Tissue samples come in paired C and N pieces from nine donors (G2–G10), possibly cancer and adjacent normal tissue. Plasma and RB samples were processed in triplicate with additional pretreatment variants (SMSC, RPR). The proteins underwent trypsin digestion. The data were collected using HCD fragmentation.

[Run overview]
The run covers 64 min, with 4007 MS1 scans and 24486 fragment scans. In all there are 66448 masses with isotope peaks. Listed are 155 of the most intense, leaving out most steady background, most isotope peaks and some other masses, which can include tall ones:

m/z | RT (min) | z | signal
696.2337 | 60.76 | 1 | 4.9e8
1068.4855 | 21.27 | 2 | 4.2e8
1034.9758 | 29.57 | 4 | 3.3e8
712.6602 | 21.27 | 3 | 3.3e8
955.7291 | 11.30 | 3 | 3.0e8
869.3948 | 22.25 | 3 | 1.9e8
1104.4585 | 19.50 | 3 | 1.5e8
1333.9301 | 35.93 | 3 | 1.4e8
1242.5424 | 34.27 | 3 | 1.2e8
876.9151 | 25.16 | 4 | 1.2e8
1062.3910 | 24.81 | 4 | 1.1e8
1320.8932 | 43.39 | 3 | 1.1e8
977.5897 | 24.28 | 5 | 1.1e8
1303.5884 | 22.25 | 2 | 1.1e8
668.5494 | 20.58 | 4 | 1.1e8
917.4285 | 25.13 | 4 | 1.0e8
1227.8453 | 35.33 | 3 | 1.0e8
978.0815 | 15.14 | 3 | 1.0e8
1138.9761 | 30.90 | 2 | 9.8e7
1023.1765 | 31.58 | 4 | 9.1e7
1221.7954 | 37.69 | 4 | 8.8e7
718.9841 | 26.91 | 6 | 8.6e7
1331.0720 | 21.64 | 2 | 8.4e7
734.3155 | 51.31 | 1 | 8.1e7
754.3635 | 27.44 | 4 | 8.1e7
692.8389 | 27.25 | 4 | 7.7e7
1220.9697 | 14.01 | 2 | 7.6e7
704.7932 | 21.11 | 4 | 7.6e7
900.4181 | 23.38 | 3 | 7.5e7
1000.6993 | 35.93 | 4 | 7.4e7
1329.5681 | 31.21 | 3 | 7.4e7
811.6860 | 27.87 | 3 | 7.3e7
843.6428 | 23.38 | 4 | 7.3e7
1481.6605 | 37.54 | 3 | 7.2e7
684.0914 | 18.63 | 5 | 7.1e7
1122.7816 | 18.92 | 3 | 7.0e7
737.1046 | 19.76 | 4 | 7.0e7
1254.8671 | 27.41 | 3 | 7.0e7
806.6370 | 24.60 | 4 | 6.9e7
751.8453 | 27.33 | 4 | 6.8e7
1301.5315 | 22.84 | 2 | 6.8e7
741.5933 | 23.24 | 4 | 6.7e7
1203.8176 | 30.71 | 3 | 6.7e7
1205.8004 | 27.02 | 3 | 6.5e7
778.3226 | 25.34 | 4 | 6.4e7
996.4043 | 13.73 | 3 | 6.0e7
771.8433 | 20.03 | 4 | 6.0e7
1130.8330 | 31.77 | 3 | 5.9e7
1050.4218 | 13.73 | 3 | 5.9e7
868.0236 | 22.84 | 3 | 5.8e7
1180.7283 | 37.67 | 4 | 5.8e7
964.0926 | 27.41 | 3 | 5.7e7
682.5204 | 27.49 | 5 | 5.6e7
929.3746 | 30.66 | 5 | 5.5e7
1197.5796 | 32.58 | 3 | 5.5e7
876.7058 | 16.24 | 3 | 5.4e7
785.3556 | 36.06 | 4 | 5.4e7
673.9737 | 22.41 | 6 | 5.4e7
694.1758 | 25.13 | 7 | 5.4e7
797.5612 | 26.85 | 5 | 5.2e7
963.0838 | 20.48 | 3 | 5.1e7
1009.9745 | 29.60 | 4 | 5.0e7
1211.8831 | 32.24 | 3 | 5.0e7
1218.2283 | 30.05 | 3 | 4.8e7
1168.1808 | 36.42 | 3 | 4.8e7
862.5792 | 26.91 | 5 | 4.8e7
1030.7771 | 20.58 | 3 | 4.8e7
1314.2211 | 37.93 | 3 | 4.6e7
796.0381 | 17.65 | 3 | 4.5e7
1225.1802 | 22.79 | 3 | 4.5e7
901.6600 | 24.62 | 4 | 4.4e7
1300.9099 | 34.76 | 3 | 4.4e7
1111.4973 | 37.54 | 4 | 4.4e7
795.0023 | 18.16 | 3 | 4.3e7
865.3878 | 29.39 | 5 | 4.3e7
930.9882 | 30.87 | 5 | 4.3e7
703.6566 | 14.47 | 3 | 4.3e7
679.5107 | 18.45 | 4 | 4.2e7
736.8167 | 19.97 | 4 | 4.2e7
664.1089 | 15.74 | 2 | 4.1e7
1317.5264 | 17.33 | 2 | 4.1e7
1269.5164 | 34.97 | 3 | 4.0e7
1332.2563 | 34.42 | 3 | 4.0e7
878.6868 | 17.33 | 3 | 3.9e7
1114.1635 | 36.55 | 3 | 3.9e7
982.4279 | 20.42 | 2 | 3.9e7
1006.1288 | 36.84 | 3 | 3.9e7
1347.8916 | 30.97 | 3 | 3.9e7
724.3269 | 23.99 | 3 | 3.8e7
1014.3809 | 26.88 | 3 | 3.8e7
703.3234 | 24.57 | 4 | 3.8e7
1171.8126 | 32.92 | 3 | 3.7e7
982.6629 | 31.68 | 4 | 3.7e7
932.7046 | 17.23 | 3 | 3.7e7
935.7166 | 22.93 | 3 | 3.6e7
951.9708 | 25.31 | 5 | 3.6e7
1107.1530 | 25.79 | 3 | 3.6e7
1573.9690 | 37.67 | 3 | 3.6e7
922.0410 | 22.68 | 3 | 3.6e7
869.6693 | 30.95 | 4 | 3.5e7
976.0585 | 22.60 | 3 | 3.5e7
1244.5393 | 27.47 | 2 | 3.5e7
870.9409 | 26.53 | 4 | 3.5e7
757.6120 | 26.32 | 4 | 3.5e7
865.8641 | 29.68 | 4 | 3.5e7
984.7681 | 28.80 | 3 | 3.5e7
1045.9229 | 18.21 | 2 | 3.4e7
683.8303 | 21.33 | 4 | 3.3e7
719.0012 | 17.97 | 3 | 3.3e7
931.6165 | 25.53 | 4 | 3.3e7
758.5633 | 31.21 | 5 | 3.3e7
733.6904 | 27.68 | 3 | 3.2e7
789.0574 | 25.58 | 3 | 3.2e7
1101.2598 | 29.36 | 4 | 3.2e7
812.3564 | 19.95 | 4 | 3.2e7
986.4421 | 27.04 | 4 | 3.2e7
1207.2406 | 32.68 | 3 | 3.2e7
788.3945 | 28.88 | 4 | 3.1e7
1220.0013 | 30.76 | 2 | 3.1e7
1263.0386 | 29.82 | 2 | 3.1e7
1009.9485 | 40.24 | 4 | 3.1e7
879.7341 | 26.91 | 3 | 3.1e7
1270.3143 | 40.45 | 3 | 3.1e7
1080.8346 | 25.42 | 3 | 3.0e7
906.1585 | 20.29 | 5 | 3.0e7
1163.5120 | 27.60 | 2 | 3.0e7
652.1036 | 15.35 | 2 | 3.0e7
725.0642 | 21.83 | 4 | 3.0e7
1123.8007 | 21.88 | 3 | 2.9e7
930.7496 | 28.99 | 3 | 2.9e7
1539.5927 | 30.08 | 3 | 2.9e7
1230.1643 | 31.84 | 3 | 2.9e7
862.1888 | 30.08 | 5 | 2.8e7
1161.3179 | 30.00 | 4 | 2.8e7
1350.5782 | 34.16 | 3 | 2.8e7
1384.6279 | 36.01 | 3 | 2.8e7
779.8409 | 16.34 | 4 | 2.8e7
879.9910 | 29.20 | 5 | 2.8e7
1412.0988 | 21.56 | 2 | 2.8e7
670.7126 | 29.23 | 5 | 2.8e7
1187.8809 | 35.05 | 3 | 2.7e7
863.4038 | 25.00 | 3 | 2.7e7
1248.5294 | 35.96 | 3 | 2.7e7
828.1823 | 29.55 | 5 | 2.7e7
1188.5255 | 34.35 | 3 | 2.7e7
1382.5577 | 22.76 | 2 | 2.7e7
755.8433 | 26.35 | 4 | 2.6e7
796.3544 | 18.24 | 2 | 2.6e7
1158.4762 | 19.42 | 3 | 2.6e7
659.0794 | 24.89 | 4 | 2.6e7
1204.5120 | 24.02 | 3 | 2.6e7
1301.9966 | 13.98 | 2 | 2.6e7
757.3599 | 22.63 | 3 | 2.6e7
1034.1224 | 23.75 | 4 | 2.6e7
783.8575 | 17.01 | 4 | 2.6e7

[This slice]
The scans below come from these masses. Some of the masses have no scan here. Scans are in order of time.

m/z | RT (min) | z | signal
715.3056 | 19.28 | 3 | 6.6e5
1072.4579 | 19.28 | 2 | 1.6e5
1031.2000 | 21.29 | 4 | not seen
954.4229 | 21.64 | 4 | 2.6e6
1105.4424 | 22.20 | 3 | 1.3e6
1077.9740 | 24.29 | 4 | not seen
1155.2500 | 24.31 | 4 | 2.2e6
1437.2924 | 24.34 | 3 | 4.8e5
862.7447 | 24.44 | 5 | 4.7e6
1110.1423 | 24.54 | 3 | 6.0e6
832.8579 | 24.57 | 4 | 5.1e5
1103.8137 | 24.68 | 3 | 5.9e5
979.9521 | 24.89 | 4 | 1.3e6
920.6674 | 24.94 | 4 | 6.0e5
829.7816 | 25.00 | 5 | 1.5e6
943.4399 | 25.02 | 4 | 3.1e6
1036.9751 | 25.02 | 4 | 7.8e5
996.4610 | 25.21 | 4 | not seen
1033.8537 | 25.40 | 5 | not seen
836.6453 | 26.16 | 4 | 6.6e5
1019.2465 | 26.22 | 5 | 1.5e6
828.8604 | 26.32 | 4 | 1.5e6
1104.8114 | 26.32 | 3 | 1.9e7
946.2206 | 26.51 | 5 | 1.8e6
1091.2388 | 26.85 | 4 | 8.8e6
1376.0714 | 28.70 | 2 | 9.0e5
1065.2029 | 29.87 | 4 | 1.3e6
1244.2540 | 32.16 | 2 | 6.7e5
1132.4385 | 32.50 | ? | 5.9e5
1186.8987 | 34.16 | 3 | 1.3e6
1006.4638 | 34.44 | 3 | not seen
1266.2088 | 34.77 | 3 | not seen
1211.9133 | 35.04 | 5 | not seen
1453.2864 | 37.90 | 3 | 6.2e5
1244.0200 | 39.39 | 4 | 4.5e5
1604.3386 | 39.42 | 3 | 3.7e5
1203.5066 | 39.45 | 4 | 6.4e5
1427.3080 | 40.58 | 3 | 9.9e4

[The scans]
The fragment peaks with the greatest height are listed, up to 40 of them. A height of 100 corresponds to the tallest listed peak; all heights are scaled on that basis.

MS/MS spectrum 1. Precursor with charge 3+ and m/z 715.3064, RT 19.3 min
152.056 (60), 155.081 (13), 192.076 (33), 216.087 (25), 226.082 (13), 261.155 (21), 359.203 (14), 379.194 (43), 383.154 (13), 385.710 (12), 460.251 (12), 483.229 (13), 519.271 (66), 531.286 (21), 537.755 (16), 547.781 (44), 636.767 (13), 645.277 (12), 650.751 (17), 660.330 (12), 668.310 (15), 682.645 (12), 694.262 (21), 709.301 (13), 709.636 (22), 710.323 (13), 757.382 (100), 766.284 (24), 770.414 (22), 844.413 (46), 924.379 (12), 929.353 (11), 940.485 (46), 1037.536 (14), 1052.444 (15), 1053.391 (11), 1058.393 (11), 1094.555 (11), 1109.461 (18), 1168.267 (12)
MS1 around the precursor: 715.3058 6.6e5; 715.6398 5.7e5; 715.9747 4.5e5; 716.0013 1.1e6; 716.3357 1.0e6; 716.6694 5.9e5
Candidates:
* RAAS(ph)DGQYENQSPEATSPR 0.95
Ions assigned: 359.203: y3, 379.194: y7^2, 460.251: y4, 483.229: b5-H3PO4, 531.286: y5, 645.277: b12-H3PO4^2, 650.751: b11^2, 660.330: y6, 668.310: b7-H3PO4, 682.645: precursor-H3PO4^3, 694.262: b12^2, 709.301: precursor-H2O^3, 709.636: precursor-NH3^3, 757.382: y7, 766.284: b7, 844.413: y8, 929.353: b8, 1058.393: b9

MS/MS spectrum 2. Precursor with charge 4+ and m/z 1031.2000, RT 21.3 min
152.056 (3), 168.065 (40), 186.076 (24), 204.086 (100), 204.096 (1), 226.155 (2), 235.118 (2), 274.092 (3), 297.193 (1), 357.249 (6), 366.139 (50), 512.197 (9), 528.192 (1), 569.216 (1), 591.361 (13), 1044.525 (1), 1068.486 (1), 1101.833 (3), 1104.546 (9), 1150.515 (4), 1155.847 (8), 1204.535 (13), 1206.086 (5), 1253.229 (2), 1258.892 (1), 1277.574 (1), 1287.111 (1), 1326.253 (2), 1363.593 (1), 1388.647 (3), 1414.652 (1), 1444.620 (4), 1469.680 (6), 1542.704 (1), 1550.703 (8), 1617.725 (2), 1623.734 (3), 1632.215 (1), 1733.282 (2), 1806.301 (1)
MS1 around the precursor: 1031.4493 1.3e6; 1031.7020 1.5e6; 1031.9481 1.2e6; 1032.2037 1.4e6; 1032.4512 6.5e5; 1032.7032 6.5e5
Candidates: no reliable match

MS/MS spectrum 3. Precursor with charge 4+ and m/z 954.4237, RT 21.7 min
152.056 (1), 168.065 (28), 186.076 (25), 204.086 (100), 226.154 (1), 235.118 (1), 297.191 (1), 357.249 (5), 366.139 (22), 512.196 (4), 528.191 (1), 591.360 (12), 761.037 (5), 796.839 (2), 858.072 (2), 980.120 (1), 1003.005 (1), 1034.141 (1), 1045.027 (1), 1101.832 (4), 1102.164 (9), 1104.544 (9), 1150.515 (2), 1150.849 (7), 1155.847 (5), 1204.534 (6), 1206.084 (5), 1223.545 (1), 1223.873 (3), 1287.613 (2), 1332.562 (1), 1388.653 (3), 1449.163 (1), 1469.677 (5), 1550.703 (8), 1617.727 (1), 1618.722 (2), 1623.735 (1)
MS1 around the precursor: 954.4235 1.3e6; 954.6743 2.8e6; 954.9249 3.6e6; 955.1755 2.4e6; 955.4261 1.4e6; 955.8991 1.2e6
Candidates: no peptide assigned

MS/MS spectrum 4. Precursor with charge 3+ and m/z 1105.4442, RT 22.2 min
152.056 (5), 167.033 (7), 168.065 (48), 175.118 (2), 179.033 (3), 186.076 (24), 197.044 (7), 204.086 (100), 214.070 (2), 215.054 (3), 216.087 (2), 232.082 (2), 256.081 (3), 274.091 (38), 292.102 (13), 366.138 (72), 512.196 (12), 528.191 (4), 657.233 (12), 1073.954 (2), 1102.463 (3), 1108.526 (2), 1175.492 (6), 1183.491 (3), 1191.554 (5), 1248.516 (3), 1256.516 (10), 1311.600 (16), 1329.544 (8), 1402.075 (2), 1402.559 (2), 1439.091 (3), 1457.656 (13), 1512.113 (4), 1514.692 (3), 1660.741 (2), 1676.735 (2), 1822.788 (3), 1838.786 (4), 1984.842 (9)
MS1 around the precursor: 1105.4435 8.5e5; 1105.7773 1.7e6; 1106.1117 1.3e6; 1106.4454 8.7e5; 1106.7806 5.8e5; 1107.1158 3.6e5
Candidates: none found

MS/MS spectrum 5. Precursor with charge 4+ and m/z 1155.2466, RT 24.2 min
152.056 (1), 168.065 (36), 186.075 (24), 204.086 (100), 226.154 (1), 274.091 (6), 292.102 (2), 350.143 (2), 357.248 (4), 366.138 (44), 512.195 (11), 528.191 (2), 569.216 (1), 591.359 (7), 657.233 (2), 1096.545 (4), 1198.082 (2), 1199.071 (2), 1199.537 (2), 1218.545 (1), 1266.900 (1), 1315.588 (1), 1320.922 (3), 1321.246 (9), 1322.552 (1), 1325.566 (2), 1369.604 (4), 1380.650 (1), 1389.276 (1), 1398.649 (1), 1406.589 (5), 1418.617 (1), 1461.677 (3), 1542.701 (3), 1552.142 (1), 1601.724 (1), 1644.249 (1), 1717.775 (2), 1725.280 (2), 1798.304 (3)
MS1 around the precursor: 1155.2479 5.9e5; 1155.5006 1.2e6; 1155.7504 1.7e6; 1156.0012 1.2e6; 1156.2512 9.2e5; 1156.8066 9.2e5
Candidates: no confident match

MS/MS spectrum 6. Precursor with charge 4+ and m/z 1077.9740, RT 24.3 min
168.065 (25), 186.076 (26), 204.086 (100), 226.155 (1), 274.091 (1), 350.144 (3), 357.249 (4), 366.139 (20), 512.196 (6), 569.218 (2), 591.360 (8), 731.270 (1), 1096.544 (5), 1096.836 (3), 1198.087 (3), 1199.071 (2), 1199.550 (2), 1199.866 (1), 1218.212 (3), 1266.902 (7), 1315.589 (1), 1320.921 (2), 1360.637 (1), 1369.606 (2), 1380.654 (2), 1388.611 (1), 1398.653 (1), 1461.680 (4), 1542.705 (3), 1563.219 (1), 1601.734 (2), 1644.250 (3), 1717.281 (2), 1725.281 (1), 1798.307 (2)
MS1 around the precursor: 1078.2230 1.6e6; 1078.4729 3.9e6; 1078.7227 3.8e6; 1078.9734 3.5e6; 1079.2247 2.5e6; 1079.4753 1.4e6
Candidates: not identified

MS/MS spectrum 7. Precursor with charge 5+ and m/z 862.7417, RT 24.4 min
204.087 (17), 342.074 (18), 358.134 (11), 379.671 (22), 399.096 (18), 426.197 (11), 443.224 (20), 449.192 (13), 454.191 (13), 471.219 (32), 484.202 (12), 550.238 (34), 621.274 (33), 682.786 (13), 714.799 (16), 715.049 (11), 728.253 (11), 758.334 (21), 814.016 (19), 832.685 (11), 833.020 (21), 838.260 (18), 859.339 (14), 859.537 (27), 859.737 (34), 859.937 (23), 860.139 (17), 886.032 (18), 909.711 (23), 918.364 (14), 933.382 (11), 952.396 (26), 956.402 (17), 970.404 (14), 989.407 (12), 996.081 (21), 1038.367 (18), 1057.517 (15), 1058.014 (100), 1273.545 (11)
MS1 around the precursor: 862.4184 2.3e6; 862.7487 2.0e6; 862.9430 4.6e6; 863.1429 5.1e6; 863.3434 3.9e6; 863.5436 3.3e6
Candidates:
* C(pyrocam)EC(cam)GPGGHVTC(cam)QEGAAC(cam)GPHEEC(cam)RLEDGVQAC(cam)HATGC(cam)GR 0.35
* none of these 0.65
Ions assigned: 379.671: y7^2, 449.192: y4, 550.238: y5, 621.274: y6, 728.253: b13^2, 758.334: y7, 832.685: y22^3, 833.020: y22^3+i, 838.260: b8, 859.339: precursor-NH3^5, 859.537: precursor-NH3^5+i, 859.737: precursor-NH3^5+2i, 859.937: precursor-NH3^5+3i, 886.032: y23^3, 909.711: y24^3, 918.364: y8, 933.382: y25^3, 952.396: y26^3, 989.407: y9, 1038.367: b10, 1273.545: y12

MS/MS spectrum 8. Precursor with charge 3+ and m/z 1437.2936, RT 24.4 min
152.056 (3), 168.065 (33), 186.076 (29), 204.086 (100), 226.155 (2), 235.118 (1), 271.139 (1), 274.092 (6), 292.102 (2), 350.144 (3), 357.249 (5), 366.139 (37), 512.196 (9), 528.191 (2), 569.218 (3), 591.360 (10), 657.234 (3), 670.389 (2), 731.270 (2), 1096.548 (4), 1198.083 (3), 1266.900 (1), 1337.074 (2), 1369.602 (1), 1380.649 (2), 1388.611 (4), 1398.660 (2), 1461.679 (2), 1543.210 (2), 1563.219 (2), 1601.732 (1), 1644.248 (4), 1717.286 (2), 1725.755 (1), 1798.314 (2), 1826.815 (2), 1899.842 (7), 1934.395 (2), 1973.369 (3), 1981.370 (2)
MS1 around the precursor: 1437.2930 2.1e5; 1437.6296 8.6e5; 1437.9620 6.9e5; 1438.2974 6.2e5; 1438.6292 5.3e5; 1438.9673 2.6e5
Candidates: unknown

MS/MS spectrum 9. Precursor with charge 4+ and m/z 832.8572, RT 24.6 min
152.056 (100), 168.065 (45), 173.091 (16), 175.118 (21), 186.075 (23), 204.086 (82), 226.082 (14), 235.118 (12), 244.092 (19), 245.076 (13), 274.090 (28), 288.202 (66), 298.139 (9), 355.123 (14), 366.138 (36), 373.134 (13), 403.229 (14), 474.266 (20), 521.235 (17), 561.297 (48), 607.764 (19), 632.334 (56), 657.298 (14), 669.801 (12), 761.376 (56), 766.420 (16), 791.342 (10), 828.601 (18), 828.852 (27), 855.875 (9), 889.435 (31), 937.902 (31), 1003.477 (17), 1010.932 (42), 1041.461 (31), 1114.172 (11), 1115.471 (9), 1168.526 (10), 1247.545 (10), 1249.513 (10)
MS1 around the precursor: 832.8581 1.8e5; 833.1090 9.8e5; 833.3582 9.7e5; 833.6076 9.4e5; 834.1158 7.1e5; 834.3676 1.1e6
Candidates:
* TAM(ox)STPHVAEPAENEQDEQDENGAEASADLR 0.90
Ions assigned: 173.091: b2, 175.118: y1, 226.082: int EN-H2O, 235.118: int PH, 244.092: int EN, 245.076: int DE, 288.202: y2, 298.139: int AEP, 355.123: int ENE-H2O, 373.134: int ENE, 403.229: y3, 474.266: y4, 521.235: b10^2, 561.297: y5, 632.334: y6, 669.801: b13^2, 761.376: y7, 791.342: b15^2, 828.601: precursor-NH3^4, 828.852: precursor-NH3^4+i, 889.435: y9, 1003.477: y10, 1041.461: b10, 1247.545: y12

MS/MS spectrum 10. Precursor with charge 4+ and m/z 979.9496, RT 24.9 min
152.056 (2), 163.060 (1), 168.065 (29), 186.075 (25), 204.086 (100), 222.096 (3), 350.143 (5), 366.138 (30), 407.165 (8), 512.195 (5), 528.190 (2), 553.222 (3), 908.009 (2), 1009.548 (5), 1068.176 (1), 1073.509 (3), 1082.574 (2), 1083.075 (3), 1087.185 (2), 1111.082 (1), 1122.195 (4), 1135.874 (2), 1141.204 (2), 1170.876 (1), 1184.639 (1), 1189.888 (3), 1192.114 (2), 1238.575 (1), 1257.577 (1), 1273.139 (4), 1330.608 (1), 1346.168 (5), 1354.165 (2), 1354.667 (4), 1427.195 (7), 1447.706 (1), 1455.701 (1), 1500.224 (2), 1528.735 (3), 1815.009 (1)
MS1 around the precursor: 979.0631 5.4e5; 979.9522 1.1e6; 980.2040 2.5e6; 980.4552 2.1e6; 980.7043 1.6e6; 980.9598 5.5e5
Candidates: unknown

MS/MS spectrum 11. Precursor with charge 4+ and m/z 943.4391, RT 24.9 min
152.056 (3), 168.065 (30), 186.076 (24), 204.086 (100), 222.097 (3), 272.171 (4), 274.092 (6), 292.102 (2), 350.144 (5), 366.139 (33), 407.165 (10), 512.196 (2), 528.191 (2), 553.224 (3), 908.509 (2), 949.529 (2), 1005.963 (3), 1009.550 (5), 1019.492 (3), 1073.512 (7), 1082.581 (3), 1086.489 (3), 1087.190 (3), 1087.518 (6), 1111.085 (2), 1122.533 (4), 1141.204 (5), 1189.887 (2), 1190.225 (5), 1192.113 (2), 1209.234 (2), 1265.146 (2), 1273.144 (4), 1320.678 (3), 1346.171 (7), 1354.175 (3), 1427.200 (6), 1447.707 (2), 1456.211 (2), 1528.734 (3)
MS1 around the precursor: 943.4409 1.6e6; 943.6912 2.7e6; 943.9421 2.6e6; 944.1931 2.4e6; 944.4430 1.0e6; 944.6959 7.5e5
Candidates: no peptide assigned

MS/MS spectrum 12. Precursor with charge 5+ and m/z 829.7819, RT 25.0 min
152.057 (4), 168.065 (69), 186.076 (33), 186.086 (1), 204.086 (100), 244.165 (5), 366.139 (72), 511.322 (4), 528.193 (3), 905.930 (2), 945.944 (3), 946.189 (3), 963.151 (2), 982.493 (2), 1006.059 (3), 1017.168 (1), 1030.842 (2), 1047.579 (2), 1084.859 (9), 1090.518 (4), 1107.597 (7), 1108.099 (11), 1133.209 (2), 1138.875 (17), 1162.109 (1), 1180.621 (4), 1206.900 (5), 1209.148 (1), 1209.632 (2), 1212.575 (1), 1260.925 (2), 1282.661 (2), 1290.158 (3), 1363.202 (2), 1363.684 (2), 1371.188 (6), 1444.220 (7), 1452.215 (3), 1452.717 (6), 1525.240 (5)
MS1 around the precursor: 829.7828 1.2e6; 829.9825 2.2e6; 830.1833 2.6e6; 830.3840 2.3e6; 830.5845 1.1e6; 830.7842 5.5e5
Candidates: none found

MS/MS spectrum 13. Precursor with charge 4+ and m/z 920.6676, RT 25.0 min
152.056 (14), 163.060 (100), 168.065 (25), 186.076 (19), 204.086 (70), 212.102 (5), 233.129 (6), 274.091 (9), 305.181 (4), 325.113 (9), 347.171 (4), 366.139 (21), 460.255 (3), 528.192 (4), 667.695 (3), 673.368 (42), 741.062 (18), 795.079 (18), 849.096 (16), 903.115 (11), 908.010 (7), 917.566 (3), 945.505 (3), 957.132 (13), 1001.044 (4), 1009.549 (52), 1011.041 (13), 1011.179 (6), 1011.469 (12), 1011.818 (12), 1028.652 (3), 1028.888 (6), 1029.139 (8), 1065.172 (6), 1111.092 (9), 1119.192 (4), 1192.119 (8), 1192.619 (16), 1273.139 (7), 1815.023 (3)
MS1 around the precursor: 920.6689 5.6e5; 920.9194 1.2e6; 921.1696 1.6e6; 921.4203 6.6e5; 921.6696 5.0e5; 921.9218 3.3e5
Candidates: no reliable match

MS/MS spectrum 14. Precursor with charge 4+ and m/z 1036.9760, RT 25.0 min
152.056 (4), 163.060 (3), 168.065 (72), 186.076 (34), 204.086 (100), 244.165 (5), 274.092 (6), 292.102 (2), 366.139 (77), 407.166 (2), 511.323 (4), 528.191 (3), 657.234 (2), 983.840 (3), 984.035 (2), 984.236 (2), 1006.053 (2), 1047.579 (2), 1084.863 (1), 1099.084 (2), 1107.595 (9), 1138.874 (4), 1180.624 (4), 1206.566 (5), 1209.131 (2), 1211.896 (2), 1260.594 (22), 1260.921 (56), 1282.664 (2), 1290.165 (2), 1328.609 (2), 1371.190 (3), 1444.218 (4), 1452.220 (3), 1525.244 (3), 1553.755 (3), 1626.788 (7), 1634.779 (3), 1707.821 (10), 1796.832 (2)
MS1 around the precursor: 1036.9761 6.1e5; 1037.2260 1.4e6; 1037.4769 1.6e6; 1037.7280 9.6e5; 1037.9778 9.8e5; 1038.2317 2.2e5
Candidates: unknown

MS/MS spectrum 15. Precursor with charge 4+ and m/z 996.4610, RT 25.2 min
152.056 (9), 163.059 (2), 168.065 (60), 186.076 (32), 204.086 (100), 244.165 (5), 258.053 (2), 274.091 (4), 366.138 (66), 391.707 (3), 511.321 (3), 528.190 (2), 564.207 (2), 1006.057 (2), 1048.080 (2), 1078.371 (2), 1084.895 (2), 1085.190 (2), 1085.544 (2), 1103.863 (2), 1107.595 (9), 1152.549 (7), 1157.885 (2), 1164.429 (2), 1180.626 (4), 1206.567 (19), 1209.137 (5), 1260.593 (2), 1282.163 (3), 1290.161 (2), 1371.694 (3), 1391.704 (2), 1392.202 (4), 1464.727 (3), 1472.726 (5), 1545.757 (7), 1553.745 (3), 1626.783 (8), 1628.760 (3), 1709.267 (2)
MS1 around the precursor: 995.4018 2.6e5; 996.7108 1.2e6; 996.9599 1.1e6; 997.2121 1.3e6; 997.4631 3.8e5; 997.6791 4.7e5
Candidates: no reliable match

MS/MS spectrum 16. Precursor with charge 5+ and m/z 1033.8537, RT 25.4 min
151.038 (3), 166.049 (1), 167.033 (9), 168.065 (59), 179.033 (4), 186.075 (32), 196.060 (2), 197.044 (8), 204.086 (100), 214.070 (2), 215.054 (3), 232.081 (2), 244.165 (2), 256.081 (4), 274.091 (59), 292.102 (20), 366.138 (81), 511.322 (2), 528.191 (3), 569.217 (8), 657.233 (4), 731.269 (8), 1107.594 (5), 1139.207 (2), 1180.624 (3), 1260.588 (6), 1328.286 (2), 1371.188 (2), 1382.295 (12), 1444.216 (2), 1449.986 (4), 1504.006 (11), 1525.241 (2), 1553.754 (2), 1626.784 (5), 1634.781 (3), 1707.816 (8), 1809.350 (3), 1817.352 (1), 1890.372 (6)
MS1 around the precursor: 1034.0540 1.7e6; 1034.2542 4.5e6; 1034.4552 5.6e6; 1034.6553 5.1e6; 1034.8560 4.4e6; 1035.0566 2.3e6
Candidates: unassigned

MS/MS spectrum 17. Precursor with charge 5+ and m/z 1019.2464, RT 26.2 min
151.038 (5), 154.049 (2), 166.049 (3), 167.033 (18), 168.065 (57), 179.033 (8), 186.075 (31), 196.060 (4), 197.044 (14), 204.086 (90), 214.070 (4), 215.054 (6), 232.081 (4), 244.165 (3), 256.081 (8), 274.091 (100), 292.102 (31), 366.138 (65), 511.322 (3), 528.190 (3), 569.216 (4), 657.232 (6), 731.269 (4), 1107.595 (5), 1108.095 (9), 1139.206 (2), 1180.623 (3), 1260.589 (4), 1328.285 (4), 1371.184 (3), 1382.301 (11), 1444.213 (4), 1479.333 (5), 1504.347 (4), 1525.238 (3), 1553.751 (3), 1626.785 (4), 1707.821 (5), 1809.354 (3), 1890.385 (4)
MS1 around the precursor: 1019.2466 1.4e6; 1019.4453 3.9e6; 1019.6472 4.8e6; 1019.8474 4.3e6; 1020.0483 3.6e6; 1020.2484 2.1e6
Candidates: no confident match

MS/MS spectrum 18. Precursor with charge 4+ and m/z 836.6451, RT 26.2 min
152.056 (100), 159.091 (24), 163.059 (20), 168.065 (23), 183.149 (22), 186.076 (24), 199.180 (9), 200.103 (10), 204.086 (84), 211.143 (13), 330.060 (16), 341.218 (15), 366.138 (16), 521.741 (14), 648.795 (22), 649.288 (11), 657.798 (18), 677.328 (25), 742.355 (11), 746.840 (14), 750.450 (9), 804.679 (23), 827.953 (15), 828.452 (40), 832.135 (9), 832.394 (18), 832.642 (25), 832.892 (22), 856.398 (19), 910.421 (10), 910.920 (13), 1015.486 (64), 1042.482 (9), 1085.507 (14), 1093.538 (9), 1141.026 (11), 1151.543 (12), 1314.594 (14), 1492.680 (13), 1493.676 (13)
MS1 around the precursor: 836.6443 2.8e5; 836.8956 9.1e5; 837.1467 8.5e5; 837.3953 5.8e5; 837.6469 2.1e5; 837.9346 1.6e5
Candidates:
* RQTNNQNWGSQPIAQQPLQGGDHSGNYGYK 0.60
* none of these 0.40
Ions assigned: 159.091: imm(W), 521.741: b8^2, 648.795: b11-H2O^2, 649.288: b11-NH3^2, 657.798: b11^2, 677.328: y19^3, 742.355: b6, 746.840: y14^2, 832.135: precursor-H2O^4, 832.394: precursor-NH3^4, 832.642: precursor-NH3^4+i, 832.892: precursor-NH3^4+2i, 856.398: b7, 910.421: y17^2, 910.920: y17^2+i, 1015.486: y19^2, 1042.482: b8, 1151.543: y22^2, 1314.594: b11, 1492.680: y14, 1493.676: y14+i

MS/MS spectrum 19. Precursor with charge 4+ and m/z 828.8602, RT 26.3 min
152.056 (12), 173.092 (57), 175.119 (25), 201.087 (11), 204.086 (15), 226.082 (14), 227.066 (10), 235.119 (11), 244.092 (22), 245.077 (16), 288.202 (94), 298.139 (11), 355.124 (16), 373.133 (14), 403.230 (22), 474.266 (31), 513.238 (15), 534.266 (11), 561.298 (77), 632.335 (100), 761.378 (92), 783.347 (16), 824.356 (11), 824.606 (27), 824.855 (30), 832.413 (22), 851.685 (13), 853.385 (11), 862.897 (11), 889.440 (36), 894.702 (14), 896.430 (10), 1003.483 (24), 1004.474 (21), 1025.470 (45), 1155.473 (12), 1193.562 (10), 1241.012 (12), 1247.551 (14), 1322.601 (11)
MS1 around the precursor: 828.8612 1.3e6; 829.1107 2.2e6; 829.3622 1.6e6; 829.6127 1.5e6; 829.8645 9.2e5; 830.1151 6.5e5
Relative to scan 9, this peptide measures about 15.99 Da lighter. The peaks in common include scan 9's y3, y4, y5, y6, y7, y9, y10 and y12. Moved by the same mass, divided by the ion's charge: that scan's b10 to 1025.470, b10^2 to 513.238, b15^2 to 783.347.
Candidates:
* TAMSTPHVAEPAENEQDEQDENGAEASADLR 0.99
Ions assigned: 173.092: b2, 175.119: y1, 201.087: int AE, 226.082: int EN-H2O, 227.066: int DE-H2O, 235.119: int PH, 244.092: int EN, 245.077: int DE, 288.202: y2, 298.139: int AEP, 355.124: int ENE-H2O, 373.133: int ENE, 403.230: y3, 474.266: y4, 513.238: b10^2, 534.266: int PHVAE, 561.298: y5, 632.335: y6, 761.378: y7, 783.347: b15^2, 824.356: precursor-H2O^4, 824.606: precursor-NH3^4, 824.855: precursor-NH3^4+i, 832.413: y8, 889.440: y9, 896.430: b9, 1003.483: y10, 1025.470: b10, 1155.473: b21^2, 1193.562: b12, 1241.012: b23^2, 1247.551: y12, 1322.601: b13

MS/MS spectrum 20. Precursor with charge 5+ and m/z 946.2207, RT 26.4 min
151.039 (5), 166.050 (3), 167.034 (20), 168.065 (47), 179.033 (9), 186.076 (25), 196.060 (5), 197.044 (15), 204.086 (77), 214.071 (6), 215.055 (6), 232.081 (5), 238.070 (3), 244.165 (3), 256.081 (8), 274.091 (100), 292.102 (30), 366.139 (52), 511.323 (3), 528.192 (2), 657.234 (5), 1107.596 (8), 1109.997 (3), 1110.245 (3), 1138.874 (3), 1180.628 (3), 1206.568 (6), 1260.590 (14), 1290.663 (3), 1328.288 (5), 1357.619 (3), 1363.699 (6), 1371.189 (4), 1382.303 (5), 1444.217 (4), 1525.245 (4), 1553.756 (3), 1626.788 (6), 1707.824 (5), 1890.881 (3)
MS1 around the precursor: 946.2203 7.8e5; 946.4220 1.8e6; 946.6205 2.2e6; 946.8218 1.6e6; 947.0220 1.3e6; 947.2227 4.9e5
Candidates: unidentified

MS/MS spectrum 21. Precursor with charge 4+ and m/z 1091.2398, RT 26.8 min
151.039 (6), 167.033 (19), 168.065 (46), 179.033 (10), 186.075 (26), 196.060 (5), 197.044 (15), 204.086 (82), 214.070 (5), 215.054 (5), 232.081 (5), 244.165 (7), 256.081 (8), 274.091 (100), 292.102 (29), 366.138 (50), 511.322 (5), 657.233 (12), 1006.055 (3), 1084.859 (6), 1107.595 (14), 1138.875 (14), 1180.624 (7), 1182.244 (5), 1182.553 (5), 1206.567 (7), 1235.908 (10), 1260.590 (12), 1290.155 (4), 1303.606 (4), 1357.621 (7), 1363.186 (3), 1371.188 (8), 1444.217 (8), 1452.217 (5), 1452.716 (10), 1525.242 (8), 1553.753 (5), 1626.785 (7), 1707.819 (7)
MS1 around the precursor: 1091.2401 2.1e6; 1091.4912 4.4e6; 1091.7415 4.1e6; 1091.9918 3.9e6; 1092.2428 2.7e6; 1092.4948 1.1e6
Candidates: unknown

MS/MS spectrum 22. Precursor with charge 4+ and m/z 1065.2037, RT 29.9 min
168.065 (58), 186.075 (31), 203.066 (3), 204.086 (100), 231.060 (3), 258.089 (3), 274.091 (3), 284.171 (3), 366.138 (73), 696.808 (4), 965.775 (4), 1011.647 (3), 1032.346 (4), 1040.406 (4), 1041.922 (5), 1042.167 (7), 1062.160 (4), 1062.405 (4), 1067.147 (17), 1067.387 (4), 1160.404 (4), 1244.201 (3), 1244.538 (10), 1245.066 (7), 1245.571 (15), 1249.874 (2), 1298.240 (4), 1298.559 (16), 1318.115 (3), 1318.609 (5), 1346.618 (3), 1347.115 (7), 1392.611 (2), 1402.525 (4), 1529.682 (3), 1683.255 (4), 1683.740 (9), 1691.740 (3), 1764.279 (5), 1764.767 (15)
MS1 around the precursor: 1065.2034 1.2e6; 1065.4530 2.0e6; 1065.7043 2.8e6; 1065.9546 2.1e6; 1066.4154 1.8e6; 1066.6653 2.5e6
Candidates: no reliable match

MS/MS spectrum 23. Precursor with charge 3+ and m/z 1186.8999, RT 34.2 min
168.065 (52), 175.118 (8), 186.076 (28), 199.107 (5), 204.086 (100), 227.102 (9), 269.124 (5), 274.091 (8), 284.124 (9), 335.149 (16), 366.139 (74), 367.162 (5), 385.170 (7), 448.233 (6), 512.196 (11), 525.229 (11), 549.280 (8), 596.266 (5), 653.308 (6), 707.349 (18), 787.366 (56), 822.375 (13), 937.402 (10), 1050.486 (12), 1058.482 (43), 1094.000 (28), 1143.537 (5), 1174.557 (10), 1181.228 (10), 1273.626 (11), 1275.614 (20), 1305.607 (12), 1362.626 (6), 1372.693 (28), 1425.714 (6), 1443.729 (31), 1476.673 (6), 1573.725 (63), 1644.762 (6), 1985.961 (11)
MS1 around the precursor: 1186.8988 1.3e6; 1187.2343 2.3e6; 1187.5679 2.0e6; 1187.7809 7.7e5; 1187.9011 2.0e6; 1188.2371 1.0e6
Candidates:
* LASPSGSTSSGLEVVAPEGTSAPGGGPGTLDDSATIC(cam)R 0.90
Ions assigned: 175.118: y1, 199.107: int PE-CO, 227.102: int PE, 269.124: int PGGG, 284.124: int PEG, 335.149: y2, 385.170: int PEGT, 448.233: y3, 549.280: y4, 596.266: y11-NH3^2, 653.308: y12^2, 707.349: y6, 787.366: y16^2, 822.375: y7, 937.402: y8, 1050.486: y9, 1058.482: y22^2, 1094.000: y23^2, 1143.537: y24^2, 1174.557: b13, 1181.228: precursor-NH3^3, 1273.626: b14, 1305.607: y12, 1362.626: y13, 1372.693: b15, 1425.714: b16-H2O, 1443.729: b16, 1476.673: y15, 1573.725: y16, 1644.762: y17, 1985.961: b22

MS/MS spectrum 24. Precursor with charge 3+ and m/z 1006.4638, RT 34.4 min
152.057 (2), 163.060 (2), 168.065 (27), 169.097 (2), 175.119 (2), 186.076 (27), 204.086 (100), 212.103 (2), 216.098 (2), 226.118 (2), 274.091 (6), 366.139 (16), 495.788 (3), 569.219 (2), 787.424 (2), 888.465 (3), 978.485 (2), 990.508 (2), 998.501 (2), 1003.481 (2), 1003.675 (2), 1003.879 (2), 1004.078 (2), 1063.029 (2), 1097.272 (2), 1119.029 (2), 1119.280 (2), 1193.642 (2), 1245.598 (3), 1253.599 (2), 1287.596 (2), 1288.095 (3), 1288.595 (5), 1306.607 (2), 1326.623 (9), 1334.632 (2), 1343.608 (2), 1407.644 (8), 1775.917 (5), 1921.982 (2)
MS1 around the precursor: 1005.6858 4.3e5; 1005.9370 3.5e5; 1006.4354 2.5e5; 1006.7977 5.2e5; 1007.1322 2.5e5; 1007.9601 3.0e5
Candidates: unknown

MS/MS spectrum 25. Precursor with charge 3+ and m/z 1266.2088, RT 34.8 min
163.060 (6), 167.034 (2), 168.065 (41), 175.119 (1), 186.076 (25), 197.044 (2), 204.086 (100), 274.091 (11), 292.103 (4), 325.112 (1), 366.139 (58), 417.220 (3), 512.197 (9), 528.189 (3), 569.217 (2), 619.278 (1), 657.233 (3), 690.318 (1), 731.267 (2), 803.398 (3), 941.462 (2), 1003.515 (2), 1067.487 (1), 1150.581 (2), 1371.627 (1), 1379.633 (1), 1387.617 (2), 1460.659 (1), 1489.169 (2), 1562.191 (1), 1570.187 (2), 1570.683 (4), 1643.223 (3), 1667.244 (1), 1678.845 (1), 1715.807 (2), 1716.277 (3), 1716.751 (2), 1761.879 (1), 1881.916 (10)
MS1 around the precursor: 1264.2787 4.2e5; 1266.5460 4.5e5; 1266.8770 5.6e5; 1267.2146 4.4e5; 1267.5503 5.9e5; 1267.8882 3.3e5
Candidates: no confident match

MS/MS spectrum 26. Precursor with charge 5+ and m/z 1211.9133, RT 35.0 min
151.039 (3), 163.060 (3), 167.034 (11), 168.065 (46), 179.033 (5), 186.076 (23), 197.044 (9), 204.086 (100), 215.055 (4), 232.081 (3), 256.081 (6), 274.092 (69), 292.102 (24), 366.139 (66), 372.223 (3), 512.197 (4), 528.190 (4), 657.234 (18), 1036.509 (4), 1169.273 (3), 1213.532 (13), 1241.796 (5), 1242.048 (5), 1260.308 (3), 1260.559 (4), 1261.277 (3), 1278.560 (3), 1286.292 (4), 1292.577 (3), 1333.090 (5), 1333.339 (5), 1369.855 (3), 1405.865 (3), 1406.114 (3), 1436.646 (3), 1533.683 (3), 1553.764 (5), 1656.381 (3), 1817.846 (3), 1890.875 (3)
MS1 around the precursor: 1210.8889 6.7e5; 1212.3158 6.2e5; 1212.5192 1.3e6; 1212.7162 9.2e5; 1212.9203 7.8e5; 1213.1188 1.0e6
Candidates: no peptide assigned

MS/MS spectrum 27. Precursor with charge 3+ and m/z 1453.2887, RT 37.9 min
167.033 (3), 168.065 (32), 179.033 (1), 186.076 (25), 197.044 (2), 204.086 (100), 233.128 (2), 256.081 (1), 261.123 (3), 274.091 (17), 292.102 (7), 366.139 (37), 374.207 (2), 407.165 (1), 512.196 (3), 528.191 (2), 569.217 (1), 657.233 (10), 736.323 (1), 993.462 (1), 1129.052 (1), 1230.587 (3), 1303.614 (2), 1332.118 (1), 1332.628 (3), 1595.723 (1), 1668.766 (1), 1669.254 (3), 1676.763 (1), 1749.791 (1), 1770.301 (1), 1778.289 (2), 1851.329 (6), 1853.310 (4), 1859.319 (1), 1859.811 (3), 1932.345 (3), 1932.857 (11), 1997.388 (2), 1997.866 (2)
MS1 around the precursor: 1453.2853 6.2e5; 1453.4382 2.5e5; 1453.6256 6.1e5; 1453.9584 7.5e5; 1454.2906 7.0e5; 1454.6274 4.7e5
Candidates: no confident match

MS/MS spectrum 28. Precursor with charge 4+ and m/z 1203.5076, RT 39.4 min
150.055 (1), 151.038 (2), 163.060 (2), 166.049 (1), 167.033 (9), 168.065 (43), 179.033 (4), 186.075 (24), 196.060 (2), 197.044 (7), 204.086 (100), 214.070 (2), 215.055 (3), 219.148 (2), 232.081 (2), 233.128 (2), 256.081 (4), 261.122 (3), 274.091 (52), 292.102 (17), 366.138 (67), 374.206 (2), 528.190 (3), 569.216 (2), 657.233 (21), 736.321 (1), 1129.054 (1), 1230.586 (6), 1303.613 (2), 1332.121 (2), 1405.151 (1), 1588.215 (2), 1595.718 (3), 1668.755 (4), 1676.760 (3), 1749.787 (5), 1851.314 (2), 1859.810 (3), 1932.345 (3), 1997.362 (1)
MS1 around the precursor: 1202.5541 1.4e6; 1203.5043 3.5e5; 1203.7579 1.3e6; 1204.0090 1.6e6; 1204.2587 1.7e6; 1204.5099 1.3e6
Candidates: no confident match

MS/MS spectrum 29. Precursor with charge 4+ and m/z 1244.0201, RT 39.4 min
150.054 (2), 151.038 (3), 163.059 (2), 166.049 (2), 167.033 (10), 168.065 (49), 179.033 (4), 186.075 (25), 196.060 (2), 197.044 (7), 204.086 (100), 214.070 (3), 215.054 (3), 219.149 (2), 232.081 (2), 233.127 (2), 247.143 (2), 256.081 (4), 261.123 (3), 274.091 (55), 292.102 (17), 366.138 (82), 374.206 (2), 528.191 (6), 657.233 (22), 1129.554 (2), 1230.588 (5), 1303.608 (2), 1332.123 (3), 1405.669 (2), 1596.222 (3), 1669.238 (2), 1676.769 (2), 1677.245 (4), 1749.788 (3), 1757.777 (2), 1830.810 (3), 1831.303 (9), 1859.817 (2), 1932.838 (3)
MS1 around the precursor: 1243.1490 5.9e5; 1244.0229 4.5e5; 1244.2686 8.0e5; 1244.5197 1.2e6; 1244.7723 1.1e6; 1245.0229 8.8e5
Candidates: no confident match

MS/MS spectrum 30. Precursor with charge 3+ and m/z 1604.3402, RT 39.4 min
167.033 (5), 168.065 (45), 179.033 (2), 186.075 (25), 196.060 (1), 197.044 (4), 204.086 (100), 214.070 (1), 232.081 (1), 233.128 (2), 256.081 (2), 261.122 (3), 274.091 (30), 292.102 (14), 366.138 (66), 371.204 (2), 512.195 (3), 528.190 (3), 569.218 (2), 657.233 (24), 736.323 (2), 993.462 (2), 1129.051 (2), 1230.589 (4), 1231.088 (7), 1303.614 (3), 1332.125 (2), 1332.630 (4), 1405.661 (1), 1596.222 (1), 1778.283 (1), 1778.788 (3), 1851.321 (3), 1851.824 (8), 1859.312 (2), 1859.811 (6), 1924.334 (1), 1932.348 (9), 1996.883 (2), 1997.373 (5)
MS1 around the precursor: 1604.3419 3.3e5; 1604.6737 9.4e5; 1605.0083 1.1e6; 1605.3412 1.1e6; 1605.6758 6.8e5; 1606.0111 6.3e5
Candidates: unidentified

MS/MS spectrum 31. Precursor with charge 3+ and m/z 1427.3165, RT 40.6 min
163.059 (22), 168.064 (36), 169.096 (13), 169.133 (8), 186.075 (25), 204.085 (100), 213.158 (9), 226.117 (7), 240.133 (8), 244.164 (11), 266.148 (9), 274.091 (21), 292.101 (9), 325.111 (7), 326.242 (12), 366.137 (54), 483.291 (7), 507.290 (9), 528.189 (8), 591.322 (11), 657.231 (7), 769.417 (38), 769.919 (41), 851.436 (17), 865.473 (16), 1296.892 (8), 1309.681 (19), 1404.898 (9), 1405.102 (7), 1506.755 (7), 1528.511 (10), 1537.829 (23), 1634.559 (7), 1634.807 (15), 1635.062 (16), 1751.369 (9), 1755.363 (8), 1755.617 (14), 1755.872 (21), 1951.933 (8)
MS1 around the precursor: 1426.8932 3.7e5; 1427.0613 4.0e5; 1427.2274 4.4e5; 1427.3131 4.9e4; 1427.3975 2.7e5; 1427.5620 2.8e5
Candidates: unassigned

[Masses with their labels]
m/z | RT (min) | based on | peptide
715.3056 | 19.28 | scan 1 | RAAS(ph)DGQYENQSPEATSPR
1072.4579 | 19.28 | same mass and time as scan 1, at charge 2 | RAAS(ph)DGQYENQSPEATSPR
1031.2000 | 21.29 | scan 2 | not assigned
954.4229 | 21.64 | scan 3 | not assigned
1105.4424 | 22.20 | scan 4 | not assigned
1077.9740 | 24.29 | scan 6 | not assigned
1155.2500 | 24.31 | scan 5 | not assigned
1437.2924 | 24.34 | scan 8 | not assigned
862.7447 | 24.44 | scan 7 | C(pyrocam)EC(cam)GPGGHVTC(cam)QEGAAC(cam)GPHEEC(cam)RLEDGVQAC(cam)HATGC(cam)GR (only a guess)
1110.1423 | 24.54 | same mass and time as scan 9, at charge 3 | TAM(ox)STPHVAEPAENEQDEQDENGAEASADLR
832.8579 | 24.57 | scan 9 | TAM(ox)STPHVAEPAENEQDEQDENGAEASADLR
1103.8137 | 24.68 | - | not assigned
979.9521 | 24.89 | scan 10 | not assigned
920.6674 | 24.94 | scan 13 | not assigned
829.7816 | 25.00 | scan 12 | not assigned
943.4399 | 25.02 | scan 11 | not assigned
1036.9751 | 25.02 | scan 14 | not assigned
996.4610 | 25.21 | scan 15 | not assigned
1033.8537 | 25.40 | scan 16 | not assigned
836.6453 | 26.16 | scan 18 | RQTNNQNWGSQPIAQQPLQGGDHSGNYGYK (uncertain)
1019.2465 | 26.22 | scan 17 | not assigned
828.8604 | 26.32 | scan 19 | TAMSTPHVAEPAENEQDEQDENGAEASADLR
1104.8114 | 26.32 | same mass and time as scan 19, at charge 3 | TAMSTPHVAEPAENEQDEQDENGAEASADLR
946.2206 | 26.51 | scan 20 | not assigned
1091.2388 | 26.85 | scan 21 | not assigned
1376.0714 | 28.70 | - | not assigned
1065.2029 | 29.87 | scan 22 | not assigned
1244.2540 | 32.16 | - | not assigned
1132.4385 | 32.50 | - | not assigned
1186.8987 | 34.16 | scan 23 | LASPSGSTSSGLEVVAPEGTSAPGGGPGTLDDSATIC(cam)R
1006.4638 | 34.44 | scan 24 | not assigned
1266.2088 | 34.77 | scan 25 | not assigned
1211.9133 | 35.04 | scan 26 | not assigned
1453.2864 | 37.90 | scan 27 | not assigned
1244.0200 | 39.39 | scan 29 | not assigned
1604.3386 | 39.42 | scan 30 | not assigned
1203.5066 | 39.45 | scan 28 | not assigned
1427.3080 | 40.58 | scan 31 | not assigned